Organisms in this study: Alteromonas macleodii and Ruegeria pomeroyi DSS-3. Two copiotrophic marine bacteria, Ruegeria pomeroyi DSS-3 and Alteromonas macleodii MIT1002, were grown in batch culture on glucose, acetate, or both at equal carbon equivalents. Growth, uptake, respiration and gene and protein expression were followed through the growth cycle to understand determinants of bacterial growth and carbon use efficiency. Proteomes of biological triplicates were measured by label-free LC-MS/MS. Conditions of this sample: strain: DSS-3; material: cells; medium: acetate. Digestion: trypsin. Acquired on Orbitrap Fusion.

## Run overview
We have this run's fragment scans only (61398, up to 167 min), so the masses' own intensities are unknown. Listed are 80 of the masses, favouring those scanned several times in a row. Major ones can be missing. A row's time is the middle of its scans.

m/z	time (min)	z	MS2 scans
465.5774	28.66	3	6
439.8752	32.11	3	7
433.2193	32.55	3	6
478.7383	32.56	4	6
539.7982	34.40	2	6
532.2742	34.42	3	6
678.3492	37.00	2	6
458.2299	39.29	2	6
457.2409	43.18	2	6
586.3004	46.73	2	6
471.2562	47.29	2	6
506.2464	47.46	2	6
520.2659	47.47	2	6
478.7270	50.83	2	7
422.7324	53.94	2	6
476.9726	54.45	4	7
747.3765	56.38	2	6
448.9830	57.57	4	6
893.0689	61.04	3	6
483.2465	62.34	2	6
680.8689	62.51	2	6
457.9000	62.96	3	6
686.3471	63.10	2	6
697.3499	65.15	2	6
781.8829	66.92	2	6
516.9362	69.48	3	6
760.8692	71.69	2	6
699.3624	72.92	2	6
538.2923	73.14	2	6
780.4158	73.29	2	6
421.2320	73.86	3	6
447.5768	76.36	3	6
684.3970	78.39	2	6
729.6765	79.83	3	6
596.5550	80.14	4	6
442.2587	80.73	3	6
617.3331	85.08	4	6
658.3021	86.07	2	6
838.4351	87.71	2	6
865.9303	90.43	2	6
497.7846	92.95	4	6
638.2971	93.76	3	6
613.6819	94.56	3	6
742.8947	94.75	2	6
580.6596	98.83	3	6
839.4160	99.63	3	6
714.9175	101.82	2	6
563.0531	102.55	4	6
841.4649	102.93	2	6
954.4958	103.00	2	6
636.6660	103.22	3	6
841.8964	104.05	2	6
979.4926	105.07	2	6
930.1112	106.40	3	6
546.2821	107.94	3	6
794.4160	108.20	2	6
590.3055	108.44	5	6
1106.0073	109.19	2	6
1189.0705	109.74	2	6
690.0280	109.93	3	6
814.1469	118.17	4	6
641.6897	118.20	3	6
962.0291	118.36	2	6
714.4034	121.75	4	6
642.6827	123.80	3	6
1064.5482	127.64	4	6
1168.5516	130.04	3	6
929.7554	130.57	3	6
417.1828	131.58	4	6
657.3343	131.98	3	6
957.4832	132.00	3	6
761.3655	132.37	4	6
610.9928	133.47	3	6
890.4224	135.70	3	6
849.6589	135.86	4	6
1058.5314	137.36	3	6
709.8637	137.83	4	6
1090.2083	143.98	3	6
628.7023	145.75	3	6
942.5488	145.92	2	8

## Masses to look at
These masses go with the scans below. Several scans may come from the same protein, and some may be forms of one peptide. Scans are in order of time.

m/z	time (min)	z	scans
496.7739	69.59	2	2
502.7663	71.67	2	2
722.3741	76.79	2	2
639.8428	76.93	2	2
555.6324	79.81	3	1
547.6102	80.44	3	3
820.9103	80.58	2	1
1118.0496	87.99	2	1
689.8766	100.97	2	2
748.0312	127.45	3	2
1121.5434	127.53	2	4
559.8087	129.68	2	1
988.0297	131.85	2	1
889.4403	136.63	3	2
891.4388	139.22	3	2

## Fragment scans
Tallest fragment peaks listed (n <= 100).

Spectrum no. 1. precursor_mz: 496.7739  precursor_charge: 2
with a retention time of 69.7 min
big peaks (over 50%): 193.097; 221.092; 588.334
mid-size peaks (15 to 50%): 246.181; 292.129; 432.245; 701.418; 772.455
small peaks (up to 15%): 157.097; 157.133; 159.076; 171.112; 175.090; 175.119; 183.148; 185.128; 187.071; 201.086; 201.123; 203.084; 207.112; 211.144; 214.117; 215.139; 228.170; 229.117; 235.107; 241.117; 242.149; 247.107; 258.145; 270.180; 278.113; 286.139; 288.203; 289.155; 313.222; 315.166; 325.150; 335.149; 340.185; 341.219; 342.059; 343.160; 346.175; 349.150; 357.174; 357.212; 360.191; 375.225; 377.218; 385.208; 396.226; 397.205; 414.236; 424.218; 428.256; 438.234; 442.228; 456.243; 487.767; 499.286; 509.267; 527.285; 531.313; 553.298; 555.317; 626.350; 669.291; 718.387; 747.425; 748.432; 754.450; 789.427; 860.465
Potential peptides:
  GYALGVGEVK, secure, 99%
Protein: 3-hydroxyacyl-[acyl-carrier-protein] dehydratase FabA (fabA, Q5LKD7)
Matched peaks: int(GV) = 157.097, int(AL-CO) = 157.133, int(GE-CO) = 159.076, int(LG) = 171.112, int(AL) = 185.128, int(GE) = 187.071, a2 = 193.097, int(EV-CO) = 201.123, int(YA-CO) = 207.112, int(GVG) = 214.117, b2 = 221.092, y2-H2O = 228.170, int(EV) = 229.117, int(YA) = 235.107, int(ALG) = 242.149, y2 = 246.181, int(LGV) = 270.180, int(VGE) = 286.139, b3 = 292.129, int(ALGV) = 341.219, int(GVGE) = 343.160, y3-H2O = 357.212, y3 = 375.225, int(VGEV) = 385.208, y4-H2O = 414.236, y4 = 432.245, parent-H2O^2+ = 487.767, y5 = 531.313, y6 = 588.334, y7 = 701.418, y8-H2O = 754.450, y8 = 772.455

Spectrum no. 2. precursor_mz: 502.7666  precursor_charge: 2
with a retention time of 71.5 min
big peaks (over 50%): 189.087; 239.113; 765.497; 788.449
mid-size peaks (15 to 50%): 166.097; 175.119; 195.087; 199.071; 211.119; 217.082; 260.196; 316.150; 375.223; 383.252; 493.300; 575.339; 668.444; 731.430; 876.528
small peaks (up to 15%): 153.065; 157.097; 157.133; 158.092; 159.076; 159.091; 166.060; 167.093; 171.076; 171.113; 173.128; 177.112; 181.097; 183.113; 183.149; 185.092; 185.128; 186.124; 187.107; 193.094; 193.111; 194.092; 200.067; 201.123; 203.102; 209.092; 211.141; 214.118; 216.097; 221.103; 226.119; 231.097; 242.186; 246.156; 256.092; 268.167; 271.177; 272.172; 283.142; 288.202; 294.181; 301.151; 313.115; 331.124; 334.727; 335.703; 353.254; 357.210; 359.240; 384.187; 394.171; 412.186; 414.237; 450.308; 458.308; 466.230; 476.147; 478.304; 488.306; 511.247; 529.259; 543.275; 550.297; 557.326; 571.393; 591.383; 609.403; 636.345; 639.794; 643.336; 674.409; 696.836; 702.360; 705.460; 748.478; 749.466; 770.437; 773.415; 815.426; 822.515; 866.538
Potential peptides:
  DTGGVSLDLK, secure, 99%
Protein: Uncharacterized protein (SPO1254, Q5LU06)
Matched peaks: a2 = 189.087, b2-H2O = 199.071, int(GGV) = 214.118, int(TGG) = 216.097, b2 = 217.082, y2-H2O = 242.186, b3-H2O = 256.092, y2 = 260.196, int(GGVS) = 301.151, b4-H2O = 313.115, int(SLD) = 316.150, b4 = 331.124, y3-H2O = 357.210, y3 = 375.223, b5-H2O = 412.186, y4 = 488.306, y5-H2O = 557.326, y5 = 575.339, y6 = 674.409, y7 = 731.430, y8-H2O = 770.437, y8 = 788.449
Further peaks fit a co-eluting peptide: HTPPLGLLR, 2+, precursor 502.31. Ions: y1 = 175.119, b2 = 239.113, y2 = 288.202, y4 = 458.308, y5 = 571.393, y6 = 668.444, y7 = 765.497, y8 = 866.538

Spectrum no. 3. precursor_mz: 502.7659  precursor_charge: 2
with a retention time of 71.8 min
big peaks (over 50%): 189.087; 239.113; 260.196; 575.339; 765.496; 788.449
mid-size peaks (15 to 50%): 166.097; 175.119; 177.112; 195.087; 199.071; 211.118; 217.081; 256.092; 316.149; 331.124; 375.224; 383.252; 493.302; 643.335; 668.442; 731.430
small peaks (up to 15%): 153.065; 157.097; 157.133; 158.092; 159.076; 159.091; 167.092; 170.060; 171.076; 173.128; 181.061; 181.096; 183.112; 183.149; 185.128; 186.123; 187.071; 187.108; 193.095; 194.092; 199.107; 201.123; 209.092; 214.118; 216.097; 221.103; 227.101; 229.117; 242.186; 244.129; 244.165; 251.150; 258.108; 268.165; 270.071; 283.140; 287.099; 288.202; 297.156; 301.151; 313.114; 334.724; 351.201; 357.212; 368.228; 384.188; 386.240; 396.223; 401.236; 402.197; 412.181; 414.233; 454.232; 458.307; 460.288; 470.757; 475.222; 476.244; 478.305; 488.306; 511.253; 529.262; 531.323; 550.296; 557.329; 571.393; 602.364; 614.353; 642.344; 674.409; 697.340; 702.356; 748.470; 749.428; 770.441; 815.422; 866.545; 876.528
Same precursor as scan 2 and at about the same time. Recurring here: scan 2's b4, y2, y3, y4, y5, y6, y7 and y8.
Potential peptides:
  DTGGVSLDLK, secure, 99%
Protein: Uncharacterized protein (SPO1254, Q5LU06)
Matched peaks: int(GV) = 157.097, int(TG) = 159.076, int(SL-CO) = 173.128, int(SL-H2O) = 183.112, int(VS) = 187.108, a2 = 189.087, b2-H2O = 199.071, int(SL) = 201.123, int(GGV) = 214.118, int(TGG) = 216.097, b2 = 217.081, int(LD) = 229.117, y2-H2O = 242.186, int(GVS) = 244.129, b3-H2O = 256.092, y2 = 260.196, int(GGVS) = 301.151, b4-H2O = 313.114, int(SLD) = 316.149, b4 = 331.124, y3-H2O = 357.212, y3 = 375.224, b5-H2O = 412.181, y4 = 488.306, y5-H2O = 557.329, y5 = 575.339, y6 = 674.409, y7 = 731.430, y8-H2O = 770.441, y8 = 788.449
Further peaks fit a co-eluting peptide: HTPPLGLLR, 2+, precursor 502.31. Ions: y1 = 175.119, b2 = 239.113, y2 = 288.202, y4 = 458.307, y5 = 571.393, y6 = 668.442, y7 = 765.496, y8 = 866.545

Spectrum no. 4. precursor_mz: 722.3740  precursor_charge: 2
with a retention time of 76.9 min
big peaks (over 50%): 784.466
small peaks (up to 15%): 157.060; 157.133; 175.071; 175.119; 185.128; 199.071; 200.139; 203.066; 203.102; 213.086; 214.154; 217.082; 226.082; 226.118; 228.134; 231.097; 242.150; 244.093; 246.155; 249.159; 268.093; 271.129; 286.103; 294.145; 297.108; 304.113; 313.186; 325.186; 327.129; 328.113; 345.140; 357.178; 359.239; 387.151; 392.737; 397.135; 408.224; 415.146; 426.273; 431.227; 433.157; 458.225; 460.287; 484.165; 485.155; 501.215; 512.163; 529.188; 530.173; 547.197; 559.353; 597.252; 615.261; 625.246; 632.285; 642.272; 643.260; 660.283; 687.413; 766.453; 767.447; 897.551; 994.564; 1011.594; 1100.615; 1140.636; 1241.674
Potential peptides:
  SDTENLPQVTIAR, secure, 99%
Protein: Esterase-lipase (SPOA0087a, V5XJP1)
Matched peaks: int(IA-CO) = 157.133, a2 = 175.071, y1 = 175.119, int(IA) = 185.128, int(DT-H2O) = 199.071, int(NL-CO) = 200.139, b2 = 203.066, int(TE-CO) = 203.102, int(TE-H2O) = 213.086, int(DT) = 217.082, int(EN-H2O) = 226.082, int(PQ) = 226.118, int(NL) = 228.134, int(TE) = 231.097, int(EN) = 244.093, y2 = 246.155, b3-H2O = 286.103, b3 = 304.113, int(NLP) = 325.186, int(TEN-H2O) = 327.129, int(TEN) = 345.140, int(ENL) = 357.178, y3 = 359.239, y7^2+ = 392.737, b4-H2O = 415.146, b4 = 433.157, int(TENL) = 458.225, y4 = 460.287, b5-H2O = 529.188, b5-NH3 = 530.173, b5 = 547.197, y5 = 559.353, a6 = 632.285, b6-H2O = 642.272, b6-NH3 = 643.260, b6 = 660.283, y6 = 687.413, y7-H2O = 766.453, y7-NH3 = 767.447, y7 = 784.466, y8 = 897.551, y9-NH3 = 994.564, y9 = 1011.594, y10 = 1140.636, y11 = 1241.674

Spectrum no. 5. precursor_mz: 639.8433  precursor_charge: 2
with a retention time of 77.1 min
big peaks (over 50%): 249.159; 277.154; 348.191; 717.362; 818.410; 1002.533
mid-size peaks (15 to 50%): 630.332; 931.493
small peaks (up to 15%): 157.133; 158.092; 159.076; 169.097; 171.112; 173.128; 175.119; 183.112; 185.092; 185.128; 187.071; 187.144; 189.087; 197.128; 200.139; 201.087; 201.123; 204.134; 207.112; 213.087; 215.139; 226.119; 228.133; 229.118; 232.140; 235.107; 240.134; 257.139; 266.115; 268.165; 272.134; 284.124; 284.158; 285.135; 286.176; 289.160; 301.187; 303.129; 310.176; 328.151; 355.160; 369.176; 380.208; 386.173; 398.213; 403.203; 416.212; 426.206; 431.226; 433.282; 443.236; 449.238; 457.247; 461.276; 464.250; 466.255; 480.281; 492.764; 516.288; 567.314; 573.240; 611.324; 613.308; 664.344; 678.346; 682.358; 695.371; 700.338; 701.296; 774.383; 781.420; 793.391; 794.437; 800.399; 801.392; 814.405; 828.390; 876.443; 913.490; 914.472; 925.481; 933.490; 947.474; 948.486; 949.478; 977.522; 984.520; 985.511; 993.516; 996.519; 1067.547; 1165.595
Potential peptides:
  LYALTSNLNGGR, secure, 99%
Protein: Na(+)-translocating NADH-quinone reductase subunit A (nqrA, Q5LLJ1)
Matched peaks: int(AL-CO) = 157.133, y1-NH3 = 158.092, y1 = 175.119, int(AL) = 185.128, int(LT-CO) = 187.144, int(TS) = 189.087, int(LT-H2O) = 197.128, int(NL-CO) = 200.139, int(YA-CO) = 207.112, int(LT) = 215.139, int(NL) = 228.133, y2 = 232.140, int(YA) = 235.107, a2 = 249.159, int(ALT-H2O) = 268.165, y3-NH3 = 272.134, b2 = 277.154, int(ALT) = 286.176, y3 = 289.160, int(TSN) = 303.129, b3 = 348.191, y4 = 403.203, int(LTSN) = 416.212, a4 = 433.282, int(YALT) = 449.238, y9-H2O^2+ = 457.247, b4 = 461.276, y9^2+ = 466.255, y10-H2O^2+ = 492.764, y5 = 516.288, y6-NH3 = 613.308, y6 = 630.332, y7-NH3 = 700.338, y7 = 717.362, y8-H2O = 800.399, y8 = 818.410, y9-H2O = 913.490, y9-NH3 = 914.472, y9 = 931.493, y10-H2O = 984.520, y10-NH3 = 985.511, y10 = 1002.533, y11 = 1165.595

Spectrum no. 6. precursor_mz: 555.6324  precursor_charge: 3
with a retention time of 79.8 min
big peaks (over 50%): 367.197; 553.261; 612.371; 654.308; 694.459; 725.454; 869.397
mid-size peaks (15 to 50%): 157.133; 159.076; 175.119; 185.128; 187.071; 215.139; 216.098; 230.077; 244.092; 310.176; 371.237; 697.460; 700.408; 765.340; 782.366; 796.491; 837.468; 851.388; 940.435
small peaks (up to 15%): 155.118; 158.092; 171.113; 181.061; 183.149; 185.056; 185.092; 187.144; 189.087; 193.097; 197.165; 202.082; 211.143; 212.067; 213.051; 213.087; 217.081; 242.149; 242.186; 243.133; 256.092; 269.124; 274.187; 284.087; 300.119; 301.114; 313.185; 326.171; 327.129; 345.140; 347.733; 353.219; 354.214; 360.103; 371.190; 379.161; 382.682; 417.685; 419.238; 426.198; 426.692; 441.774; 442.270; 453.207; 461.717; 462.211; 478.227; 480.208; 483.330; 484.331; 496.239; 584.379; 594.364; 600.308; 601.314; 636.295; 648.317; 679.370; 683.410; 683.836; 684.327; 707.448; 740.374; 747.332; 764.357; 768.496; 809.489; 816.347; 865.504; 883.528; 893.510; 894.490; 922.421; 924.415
Potential peptides:
  KLELAGLASQTGEGYK, secure, 99%
Protein: Esterase-lipase (SPOA0087a, V5XJP1)
Matched peaks: int(LA-CO) = 157.133, int(AS) = 159.076, int(GL) = 171.113, int(LA) = 185.128, int(GE) = 187.071, int(LE-CO) = 215.139, int(SQ) = 216.098, int(LAG) = 242.149, b2 = 242.186, int(LE) = 243.133, int(GEG) = 244.092, y2 = 310.176, int(AGLA) = 313.185, int(TGEG) = 345.140, b3-H2O = 353.219, y3 = 367.197, int(ELAG) = 371.190, y7-H2O^2+ = 382.682, y8-H2O^2+ = 426.198, y8-NH3^2+ = 426.692, b9^2+ = 442.270, y9-H2O^2+ = 461.717, y9-NH3^2+ = 462.211, y4-H2O = 478.227, y4 = 496.239, y5 = 553.261, a6 = 584.379, b6-H2O = 594.364, b6 = 612.371, y6-H2O = 636.295, y6 = 654.308, a7 = 697.460, b7-H2O = 707.448, b7 = 725.454, y7-H2O = 764.357, y7-NH3 = 765.340, a8 = 768.496, y7 = 782.366, b8 = 796.491, y8-H2O = 851.388, b9-H2O = 865.504, y8 = 869.397, b9 = 883.528, y9-H2O = 922.421, y9 = 940.435

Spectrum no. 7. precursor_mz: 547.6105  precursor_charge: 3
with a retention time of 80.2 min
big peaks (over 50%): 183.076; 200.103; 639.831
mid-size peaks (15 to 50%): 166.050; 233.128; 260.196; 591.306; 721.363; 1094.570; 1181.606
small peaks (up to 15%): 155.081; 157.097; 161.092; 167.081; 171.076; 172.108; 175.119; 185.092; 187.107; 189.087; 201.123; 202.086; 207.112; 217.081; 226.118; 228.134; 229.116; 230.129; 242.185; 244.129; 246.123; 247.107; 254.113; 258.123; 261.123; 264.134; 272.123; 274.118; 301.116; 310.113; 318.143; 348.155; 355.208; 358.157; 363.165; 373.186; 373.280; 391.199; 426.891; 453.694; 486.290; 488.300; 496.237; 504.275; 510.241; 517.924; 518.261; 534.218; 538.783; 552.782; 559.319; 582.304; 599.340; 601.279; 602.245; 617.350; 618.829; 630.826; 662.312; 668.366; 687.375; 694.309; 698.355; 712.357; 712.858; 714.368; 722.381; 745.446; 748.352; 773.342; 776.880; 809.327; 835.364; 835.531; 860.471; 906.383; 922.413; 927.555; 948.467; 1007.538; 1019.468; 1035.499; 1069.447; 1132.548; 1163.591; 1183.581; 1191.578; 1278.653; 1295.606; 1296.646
Potential peptides:
  AQYPSSFDKEDLLK, secure, 99%
Protein: 3-hydroxyacyl-[acyl-carrier-protein] dehydratase FabA (fabA, Q5LKD7)
Matched peaks: int(PS-CO) = 157.097, int(PS-H2O) = 167.081, a2 = 172.108, b2-NH3 = 183.076, int(PS) = 185.092, b2 = 200.103, int(DL-CO) = 201.123, int(DL) = 229.116, int(YP-CO) = 233.128, y2-H2O = 242.185, int(DK) = 244.129, int(PSS-H2O) = 254.113, y2 = 260.196, int(YP) = 261.123, int(PSS) = 272.123, int(YPS) = 348.155, b3 = 363.165, y3 = 373.280, int(FDK) = 391.199, y11^3+ = 426.891, y8^2+ = 504.275, int(PSSFD) = 534.218, y9-H2O^2+ = 538.783, y10-H2O^2+ = 582.304, y10^2+ = 591.306, y5-H2O = 599.340, y5 = 617.350, y11-H2O^2+ = 630.826, y11^2+ = 639.831, int(PSSFDK) = 662.312, y12-H2O^2+ = 712.357, y12-H2O^2+ isotope = 712.858, y12^2+ = 721.363, y6 = 745.446, y13-NH3^2+ = 776.880, y7 = 860.471, y8 = 1007.538, y9 = 1094.570, y10-H2O = 1163.591, y10 = 1181.606, y11 = 1278.653

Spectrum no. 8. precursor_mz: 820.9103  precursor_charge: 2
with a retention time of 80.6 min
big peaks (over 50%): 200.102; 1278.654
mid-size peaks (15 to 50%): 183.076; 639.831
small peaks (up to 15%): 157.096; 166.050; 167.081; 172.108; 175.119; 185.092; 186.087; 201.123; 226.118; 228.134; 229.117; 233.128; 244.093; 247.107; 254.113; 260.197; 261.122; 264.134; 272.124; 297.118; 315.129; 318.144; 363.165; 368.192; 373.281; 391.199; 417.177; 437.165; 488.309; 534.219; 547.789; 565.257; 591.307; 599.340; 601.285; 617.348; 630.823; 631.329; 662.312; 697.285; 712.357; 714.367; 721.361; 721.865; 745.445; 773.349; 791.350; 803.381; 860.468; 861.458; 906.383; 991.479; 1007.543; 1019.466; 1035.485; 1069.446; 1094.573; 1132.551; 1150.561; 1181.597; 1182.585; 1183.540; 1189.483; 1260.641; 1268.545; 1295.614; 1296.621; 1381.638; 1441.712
The same neutral mass as scan 7, in a different charge state and at about the same time. Recurring here: scan 7's y7, y8, y9, y10, y10^2+, y11, y11^2+ and y12^2+.
Potential peptides:
  AQYPSSFDKEDLLK, secure, 99%
Protein: 3-hydroxyacyl-[acyl-carrier-protein] dehydratase FabA (fabA, Q5LKD7)
Matched peaks: int(PS-CO) = 157.096, int(PS-H2O) = 167.081, a2 = 172.108, b2-NH3 = 183.076, int(PS) = 185.092, b2 = 200.102, int(DL-CO) = 201.123, int(DL) = 229.117, int(YP-CO) = 233.128, int(PSS-H2O) = 254.113, y2 = 260.197, int(YP) = 261.122, int(PSS) = 272.124, b3 = 363.165, y3 = 373.281, int(FDK) = 391.199, int(SSFD) = 437.165, y4 = 488.309, int(PSSFD) = 534.219, y9^2+ = 547.789, y10^2+ = 591.307, y5-H2O = 599.340, y5 = 617.348, y11-H2O^2+ = 630.823, y11-H2O^2+ isotope = 631.329, y11^2+ = 639.831, int(PSSFDK) = 662.312, y12-H2O^2+ = 712.357, y12^2+ = 721.361, y12^2+ isotope = 721.865, y6 = 745.445, y7 = 860.468, y8 = 1007.543, y9 = 1094.573, y10 = 1181.597, y11-H2O = 1260.641, b11 = 1268.545, y11 = 1278.654, b12 = 1381.638, y12 = 1441.712

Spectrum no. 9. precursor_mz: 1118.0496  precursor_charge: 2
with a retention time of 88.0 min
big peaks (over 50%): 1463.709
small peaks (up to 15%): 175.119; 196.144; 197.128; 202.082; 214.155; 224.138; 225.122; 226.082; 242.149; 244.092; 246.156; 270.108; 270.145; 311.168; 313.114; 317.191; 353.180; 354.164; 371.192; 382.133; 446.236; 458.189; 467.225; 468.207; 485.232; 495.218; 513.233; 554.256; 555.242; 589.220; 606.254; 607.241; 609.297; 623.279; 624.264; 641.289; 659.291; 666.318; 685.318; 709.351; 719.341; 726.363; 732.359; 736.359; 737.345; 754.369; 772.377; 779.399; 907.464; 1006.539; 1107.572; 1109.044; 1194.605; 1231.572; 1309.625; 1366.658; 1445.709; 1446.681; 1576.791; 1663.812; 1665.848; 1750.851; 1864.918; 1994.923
Potential peptides:
  QLENSSLPGDSTVQLGYEAAR, secure, 99%
Protein: Esterase-lipase (SPOA0087a, V5XJP1)
Matched peaks: y1 = 175.119, int(NS) = 202.082, a2 = 214.155, b2-H2O = 224.138, b2-NH3 = 225.122, int(EN-H2O) = 226.082, b2 = 242.149, int(EN) = 244.092, y2 = 246.156, int(PGD) = 270.108, y3 = 317.191, b3-H2O = 353.180, b3-NH3 = 354.164, b3 = 371.192, y4 = 446.236, int(PGDST) = 458.189, b4-H2O = 467.225, b4-NH3 = 468.207, b4 = 485.232, b5-H2O = 554.256, b5-NH3 = 555.242, y5 = 609.297, b6-H2O = 641.289, b6 = 659.291, y6 = 666.318, y14^2+ = 732.359, b7-H2O = 754.369, b7 = 772.377, y7 = 779.399, y8 = 907.464, y9 = 1006.539, y10 = 1107.572, parent-H2O^2+ = 1109.044, y11 = 1194.605, y12 = 1309.625, y13 = 1366.658, y14-H2O = 1445.709, y14-NH3 = 1446.681, y14 = 1463.709, y15 = 1576.791, y16 = 1663.812, y17 = 1750.851, y18 = 1864.918

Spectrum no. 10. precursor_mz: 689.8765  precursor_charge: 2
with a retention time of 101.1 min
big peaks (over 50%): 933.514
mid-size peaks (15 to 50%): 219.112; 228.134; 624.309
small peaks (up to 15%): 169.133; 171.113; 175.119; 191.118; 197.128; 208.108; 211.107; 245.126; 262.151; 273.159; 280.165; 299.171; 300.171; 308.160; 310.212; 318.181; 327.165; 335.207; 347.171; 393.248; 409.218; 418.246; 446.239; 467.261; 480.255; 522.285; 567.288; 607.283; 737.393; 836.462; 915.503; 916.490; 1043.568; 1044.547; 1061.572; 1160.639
Potential peptides:
  FAVQPVLGSAFSR, secure, 99%
Protein: Na(+)-translocating NADH-quinone reductase subunit A (nqrA, Q5LLJ1)
Matched peaks: int(PV-CO) = 169.133, int(AV) = 171.113, y1 = 175.119, a2 = 191.118, int(PV) = 197.128, b2 = 219.112, int(VQ) = 228.134, y2-NH3 = 245.126, y2 = 262.151, int(AVQ) = 299.171, b3-H2O = 300.171, int(PVL) = 310.212, b3 = 318.181, y3 = 409.218, a4 = 418.246, b4 = 446.239, y9^2+ = 467.261, y4 = 480.255, y10-H2O^2+ = 522.285, y5 = 567.288, y6-NH3 = 607.283, y6 = 624.309, y7 = 737.393, y8 = 836.462, y9-H2O = 915.503, y9-NH3 = 916.490, y9 = 933.514, y10-H2O = 1043.568, y10-NH3 = 1044.547, y10 = 1061.572, y11 = 1160.639

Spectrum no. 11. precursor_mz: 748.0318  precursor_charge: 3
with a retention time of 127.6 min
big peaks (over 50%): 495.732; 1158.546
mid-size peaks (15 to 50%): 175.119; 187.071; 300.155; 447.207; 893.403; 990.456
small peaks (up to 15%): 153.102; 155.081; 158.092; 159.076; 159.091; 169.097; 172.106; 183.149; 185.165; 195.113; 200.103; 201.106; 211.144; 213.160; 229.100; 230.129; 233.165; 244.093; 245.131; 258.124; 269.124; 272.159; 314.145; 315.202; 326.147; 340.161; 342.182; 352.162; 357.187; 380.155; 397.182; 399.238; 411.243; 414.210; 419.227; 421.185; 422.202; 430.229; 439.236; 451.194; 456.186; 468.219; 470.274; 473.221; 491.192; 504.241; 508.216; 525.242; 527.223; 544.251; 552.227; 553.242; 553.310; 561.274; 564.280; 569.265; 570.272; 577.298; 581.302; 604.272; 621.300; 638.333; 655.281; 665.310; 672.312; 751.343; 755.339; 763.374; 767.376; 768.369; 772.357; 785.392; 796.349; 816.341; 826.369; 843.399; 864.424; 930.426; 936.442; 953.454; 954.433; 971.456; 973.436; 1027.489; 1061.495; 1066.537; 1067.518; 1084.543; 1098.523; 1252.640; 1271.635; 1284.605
Potential peptides:
  GELFGPGNAQLPAPPMLMMDR, secure, 99%
Protein: 3-hydroxyacyl-[acyl-carrier-protein] dehydratase FabA (fabA, Q5LKD7)
Matched peaks: int(GP) = 155.081, y1-NH3 = 158.092, a2 = 159.076, int(PA) = 169.097, int(AQ-CO) = 172.106, y1 = 175.119, int(LP-CO) = 183.149, b2 = 187.071, int(PP) = 195.113, int(AQ) = 200.103, int(PM-CO) = 201.106, int(LP) = 211.144, int(PM) = 229.100, int(ML) = 245.131, int(PGN) = 269.124, a3 = 272.159, b3 = 300.155, int(NAQ) = 314.145, int(GPGN) = 326.147, int(PGNA) = 340.161, int(PML) = 342.182, y3 = 421.185, int(PPML) = 439.236, y7^2+ = 447.207, int(PGNAQ) = 468.219, int(PMLM) = 473.221, y8^2+ = 495.732, b5 = 504.241, y4 = 552.227, int(PGNAQL) = 581.302, y5 = 665.310, b8-NH3 = 755.339, b8 = 772.357, y6 = 796.349, b9-NH3 = 826.369, b9 = 843.399, y7 = 893.403, b10-H2O = 953.454, b10-NH3 = 954.433, b10 = 971.456, y8-NH3 = 973.436, y8 = 990.456, y9 = 1061.495, b11-H2O = 1066.537, b11-NH3 = 1067.518, b11 = 1084.543, y10 = 1158.546, b13 = 1252.640, y11 = 1271.635
Further peaks fit a co-eluting peptide: IVWAYTWFDPAK, 2+, precursor 748.88. Ions: b2 = 213.160, y3 = 315.202, b3 = 399.238, y4 = 430.229, b4 = 470.274, y5 = 577.298, y6 = 763.374, y7 = 864.424, y8 = 1027.489, y9 = 1098.523, y10 = 1284.605

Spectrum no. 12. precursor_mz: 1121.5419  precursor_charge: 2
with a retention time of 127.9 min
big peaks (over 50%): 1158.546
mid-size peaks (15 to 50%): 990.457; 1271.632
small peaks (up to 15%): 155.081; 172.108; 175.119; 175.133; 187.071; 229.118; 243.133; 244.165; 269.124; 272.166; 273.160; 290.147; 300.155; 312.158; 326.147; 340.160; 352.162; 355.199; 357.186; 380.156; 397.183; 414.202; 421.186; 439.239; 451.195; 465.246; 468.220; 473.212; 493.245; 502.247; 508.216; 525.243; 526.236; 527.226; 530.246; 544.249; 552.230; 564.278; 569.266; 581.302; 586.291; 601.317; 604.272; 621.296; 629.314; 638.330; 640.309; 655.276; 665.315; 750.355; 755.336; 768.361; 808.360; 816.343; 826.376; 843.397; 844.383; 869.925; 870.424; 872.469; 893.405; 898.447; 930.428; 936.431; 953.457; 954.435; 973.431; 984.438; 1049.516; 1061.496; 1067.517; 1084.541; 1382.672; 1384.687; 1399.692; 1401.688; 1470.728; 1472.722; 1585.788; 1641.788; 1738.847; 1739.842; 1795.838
Same neutral mass as scan 11, at another charge and at about the same time. Recurring here: that scan's y3, y4, y5, y7, y8, y9, y10 and y11.
Potential peptides:
  GELFGPGNAQLPAPPMLMMDR, secure, 99%
Protein: 3-hydroxyacyl-[acyl-carrier-protein] dehydratase FabA (fabA, Q5LKD7)
Matched peaks: int(GP) = 155.081, y1 = 175.119, b2 = 187.071, int(EL) = 243.133, int(PGN) = 269.124, y2 = 290.147, b3 = 300.155, int(GPGN) = 326.147, int(PGNA) = 340.160, y3 = 421.186, int(PPML) = 439.239, int(PGNAQ) = 468.220, y4 = 552.230, int(PGNAQL) = 581.302, b7-H2O = 640.309, y5 = 665.315, b8-NH3 = 755.336, b9-NH3 = 826.376, b9 = 843.397, y16^2+ = 869.925, y16^2+ isotope = 870.424, y7 = 893.405, b10-H2O = 953.457, b10-NH3 = 954.435, y8-NH3 = 973.431, y8 = 990.457, y9 = 1061.496, b11-NH3 = 1067.517, b11 = 1084.541, y10 = 1158.546, y11 = 1271.632, y12-NH3 = 1382.672, y12 = 1399.692, y13 = 1470.728, y15 = 1641.788, y16 = 1738.847, y16 isotope = 1739.842

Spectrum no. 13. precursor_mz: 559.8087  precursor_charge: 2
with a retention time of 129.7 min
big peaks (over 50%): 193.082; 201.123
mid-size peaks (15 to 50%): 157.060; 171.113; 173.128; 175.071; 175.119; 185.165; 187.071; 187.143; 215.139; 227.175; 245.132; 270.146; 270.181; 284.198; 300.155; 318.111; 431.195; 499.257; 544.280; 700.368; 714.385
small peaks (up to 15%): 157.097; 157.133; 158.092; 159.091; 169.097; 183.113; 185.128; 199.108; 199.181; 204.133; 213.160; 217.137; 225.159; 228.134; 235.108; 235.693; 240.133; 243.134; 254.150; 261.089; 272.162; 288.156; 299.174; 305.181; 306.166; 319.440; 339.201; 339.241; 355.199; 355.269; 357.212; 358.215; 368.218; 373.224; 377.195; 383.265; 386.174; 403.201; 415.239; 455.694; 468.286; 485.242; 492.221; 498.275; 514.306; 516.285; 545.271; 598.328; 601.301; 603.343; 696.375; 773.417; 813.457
Potential peptides:
  LGEMLLGVLSS, secure, 99%
Protein: Esterase-lipase (SPOA0087a, V5XJP1)
Matched peaks: b2 = 171.113, y2-H2O = 175.071, y2 = 193.082, int(LGV) = 270.181, a3 = 272.162, int(LLG) = 284.198, y3-H2O = 288.156, b3 = 300.155, y3 = 306.166, int(GEM) = 318.111, int(GVLS) = 357.212, int(MLL) = 358.215, int(LLGV) = 383.265, a4 = 403.201, int(MLLG) = 415.239, b4 = 431.195, a5 = 516.285, b5 = 544.280, b7-H2O = 696.375, b7 = 714.385, b8 = 813.457

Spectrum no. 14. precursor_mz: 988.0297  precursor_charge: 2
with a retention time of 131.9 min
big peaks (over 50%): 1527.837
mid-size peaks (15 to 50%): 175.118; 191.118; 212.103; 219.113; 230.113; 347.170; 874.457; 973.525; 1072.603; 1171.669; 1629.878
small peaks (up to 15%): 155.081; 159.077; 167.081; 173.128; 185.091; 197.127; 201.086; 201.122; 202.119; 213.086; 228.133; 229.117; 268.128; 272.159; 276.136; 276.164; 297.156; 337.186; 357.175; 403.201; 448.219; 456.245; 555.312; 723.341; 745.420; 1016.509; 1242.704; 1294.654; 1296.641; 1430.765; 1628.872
Potential peptides:
  AFQTPSTAVVVELLNETR, secure, 99%
Protein: Uncharacterized protein (SPO1254, Q5LU06)
Matched peaks: int(PS-H2O) = 167.081, y1 = 175.118, int(PS) = 185.091, a2 = 191.118, int(VE-CO) = 201.122, int(QT-CO) = 202.119, int(QT-H2O) = 212.103, b2 = 219.113, int(LN) = 228.133, int(VE) = 229.117, int(QT) = 230.113, int(TAV) = 272.159, y2 = 276.164, b3 = 347.170, int(LNE) = 357.175, b4 = 448.219, int(PSTAV) = 456.245, int(PSTAVV) = 555.312, y6 = 745.420, y7 = 874.457, y8 = 973.525, y9 = 1072.603, y10 = 1171.669, y11 = 1242.704, y13 = 1430.765, y14 = 1527.837, y15 = 1628.872, y15 isotope = 1629.878

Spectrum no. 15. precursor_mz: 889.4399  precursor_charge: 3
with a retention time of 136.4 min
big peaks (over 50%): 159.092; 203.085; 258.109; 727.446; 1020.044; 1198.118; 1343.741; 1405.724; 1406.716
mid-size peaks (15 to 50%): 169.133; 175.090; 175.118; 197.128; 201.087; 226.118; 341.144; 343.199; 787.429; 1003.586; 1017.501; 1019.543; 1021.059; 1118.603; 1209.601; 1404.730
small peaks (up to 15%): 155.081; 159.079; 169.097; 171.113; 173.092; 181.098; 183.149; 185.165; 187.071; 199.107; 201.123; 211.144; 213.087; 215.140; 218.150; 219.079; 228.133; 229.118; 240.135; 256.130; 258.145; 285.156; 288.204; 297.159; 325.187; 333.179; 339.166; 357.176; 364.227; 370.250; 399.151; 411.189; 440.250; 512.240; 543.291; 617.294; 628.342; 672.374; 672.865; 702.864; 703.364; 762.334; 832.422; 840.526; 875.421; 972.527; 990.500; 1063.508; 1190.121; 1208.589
Potential peptides:
  AMVPTGTFEELM[+15.9949]PQDYLPTQLLR, favoured, 80%
  AM[+15.9949]VPTGTFEELMPQDYLPTQLLR, outside chance, 5%
Protein: Na(+)-translocating NADH-quinone reductase subunit A (nqrA, Q5LLJ1)
Matched peaks (top candidate): a2 = 175.090, y1 = 175.118, b2 = 203.085, int(PTG) = 256.130, y2 = 288.204, int(TQL-H2O) = 325.187, int(PQD) = 341.144, int(TQL) = 343.199, int(PTGT) = 357.176, y6^2+ = 364.227, int(LPTQ) = 440.250, int(PQDYL) = 617.294, y11^2+ = 672.374, y6 = 727.446, y7 = 840.526, y8 = 1003.586, y9 = 1118.603, y11 = 1343.741

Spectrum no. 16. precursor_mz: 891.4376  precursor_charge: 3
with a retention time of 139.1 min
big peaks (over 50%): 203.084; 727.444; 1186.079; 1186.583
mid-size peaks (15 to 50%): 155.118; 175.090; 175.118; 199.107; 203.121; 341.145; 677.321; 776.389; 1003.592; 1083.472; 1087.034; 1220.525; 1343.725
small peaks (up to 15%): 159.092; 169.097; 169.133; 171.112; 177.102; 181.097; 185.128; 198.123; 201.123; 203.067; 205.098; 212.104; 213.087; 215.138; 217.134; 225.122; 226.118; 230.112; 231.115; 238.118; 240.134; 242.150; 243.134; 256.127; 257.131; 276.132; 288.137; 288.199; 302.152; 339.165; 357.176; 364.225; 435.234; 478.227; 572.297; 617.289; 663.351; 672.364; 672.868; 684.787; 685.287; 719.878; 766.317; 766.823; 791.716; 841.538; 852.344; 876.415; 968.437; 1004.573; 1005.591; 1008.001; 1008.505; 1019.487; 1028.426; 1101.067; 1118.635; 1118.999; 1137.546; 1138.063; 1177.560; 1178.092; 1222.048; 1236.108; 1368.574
Potential peptides:
  AMVPTGTFEELMPQDYLPTQLLR + a sodium ion in place of a proton (+21.982 Da) (site open), probable, 90%
Protein: Na(+)-translocating NADH-quinone reductase subunit A (nqrA, Q5LLJ1)
Matched peaks: int(PT-CO) = 171.112, a2 = 175.090, y1 = 175.118, int(PT-H2O) = 181.097, int(PQ-CO) = 198.123, int(PT) = 199.107, b2 = 203.084, int(MV-CO) = 203.121, int(TQ-H2O) = 212.104, int(EL-CO) = 215.138, int(EL-H2O) = 225.122, int(PQ) = 226.118, int(TQ) = 230.112, int(MV) = 231.115, int(PTG-H2O) = 238.118, int(QL) = 242.150, int(EL) = 243.134, int(PTG) = 256.127, y2 = 288.199, b3 = 302.152, int(PQD) = 341.145, int(PTGT) = 357.176, y6^2+ = 364.225, int(PQDYL) = 617.289, y11^2+ = 672.364, y6 = 727.444, y8 = 1003.592, y16^2+ = 1008.001, y16^2+ isotope = 1008.505, y18^2+ = 1087.034, y19^2+ = 1137.546, y20-NH3^2+ = 1177.560, y20^2+ = 1186.079, y20^2+ isotope = 1186.583, y11 = 1343.725

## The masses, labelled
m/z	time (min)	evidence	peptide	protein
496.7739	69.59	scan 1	GYALGVGEVK	fabA
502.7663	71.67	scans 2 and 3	DTGGVSLDLK	Uncharacterized protein (Q5LU06)
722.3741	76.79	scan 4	SDTENLPQVTIAR	Esterase-lipase (V5XJP1)
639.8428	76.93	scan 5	LYALTSNLNGGR	nqrA
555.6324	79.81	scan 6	KLELAGLASQTGEGYK	Esterase-lipase (V5XJP1)
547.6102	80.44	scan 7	AQYPSSFDKEDLLK	fabA
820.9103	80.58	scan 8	AQYPSSFDKEDLLK	fabA
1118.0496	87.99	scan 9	QLENSSLPGDSTVQLGYEAAR	Esterase-lipase (V5XJP1)
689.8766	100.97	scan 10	FAVQPVLGSAFSR	nqrA
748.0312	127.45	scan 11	GELFGPGNAQLPAPPMLMMDR	fabA
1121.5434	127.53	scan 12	GELFGPGNAQLPAPPMLMMDR	fabA
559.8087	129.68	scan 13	LGEMLLGVLSS	Esterase-lipase (V5XJP1)
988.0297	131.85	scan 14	AFQTPSTAVVVELLNETR	Uncharacterized protein (Q5LU06)
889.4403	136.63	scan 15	AMVPTGTFEELM[+15.9949]PQDYLPTQLLR (site uncertain)	nqrA
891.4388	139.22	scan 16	AMVPTGTFEELMPQDYLPTQLLR with a sodium ion in place of a proton (+21.982 Da) (unlocalised)	nqrA

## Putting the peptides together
- Scans 1, 7, 8, 11 and 12: 3 peptides of 3-hydroxyacyl-[acyl-carrier-protein] dehydratase FabA (fabA, Q5LKD7). These scans cover residues 2-15, 19-39 and 104-113 of its 169 residues.
- Scans 2, 3 and 14: 2 peptides of Uncharacterized protein (SPO1254, Q5LU06). These scans cover residues 39-56 and 165-174 of its 197 residues.
- Scans 4, 6, 9 and 13: 4 peptides of Esterase-lipase (SPOA0087a, V5XJP1). These scans cover residues 35-47, 89-109, 197-212 and 216-226 of its 226 residues.
- Scans 5, 10, 15 and 16: 3 peptides of Na(+)-translocating NADH-quinone reductase subunit A (nqrA, Q5LLJ1). These scans cover residues 347-359, 361-372 and 374-396 of its 447 residues.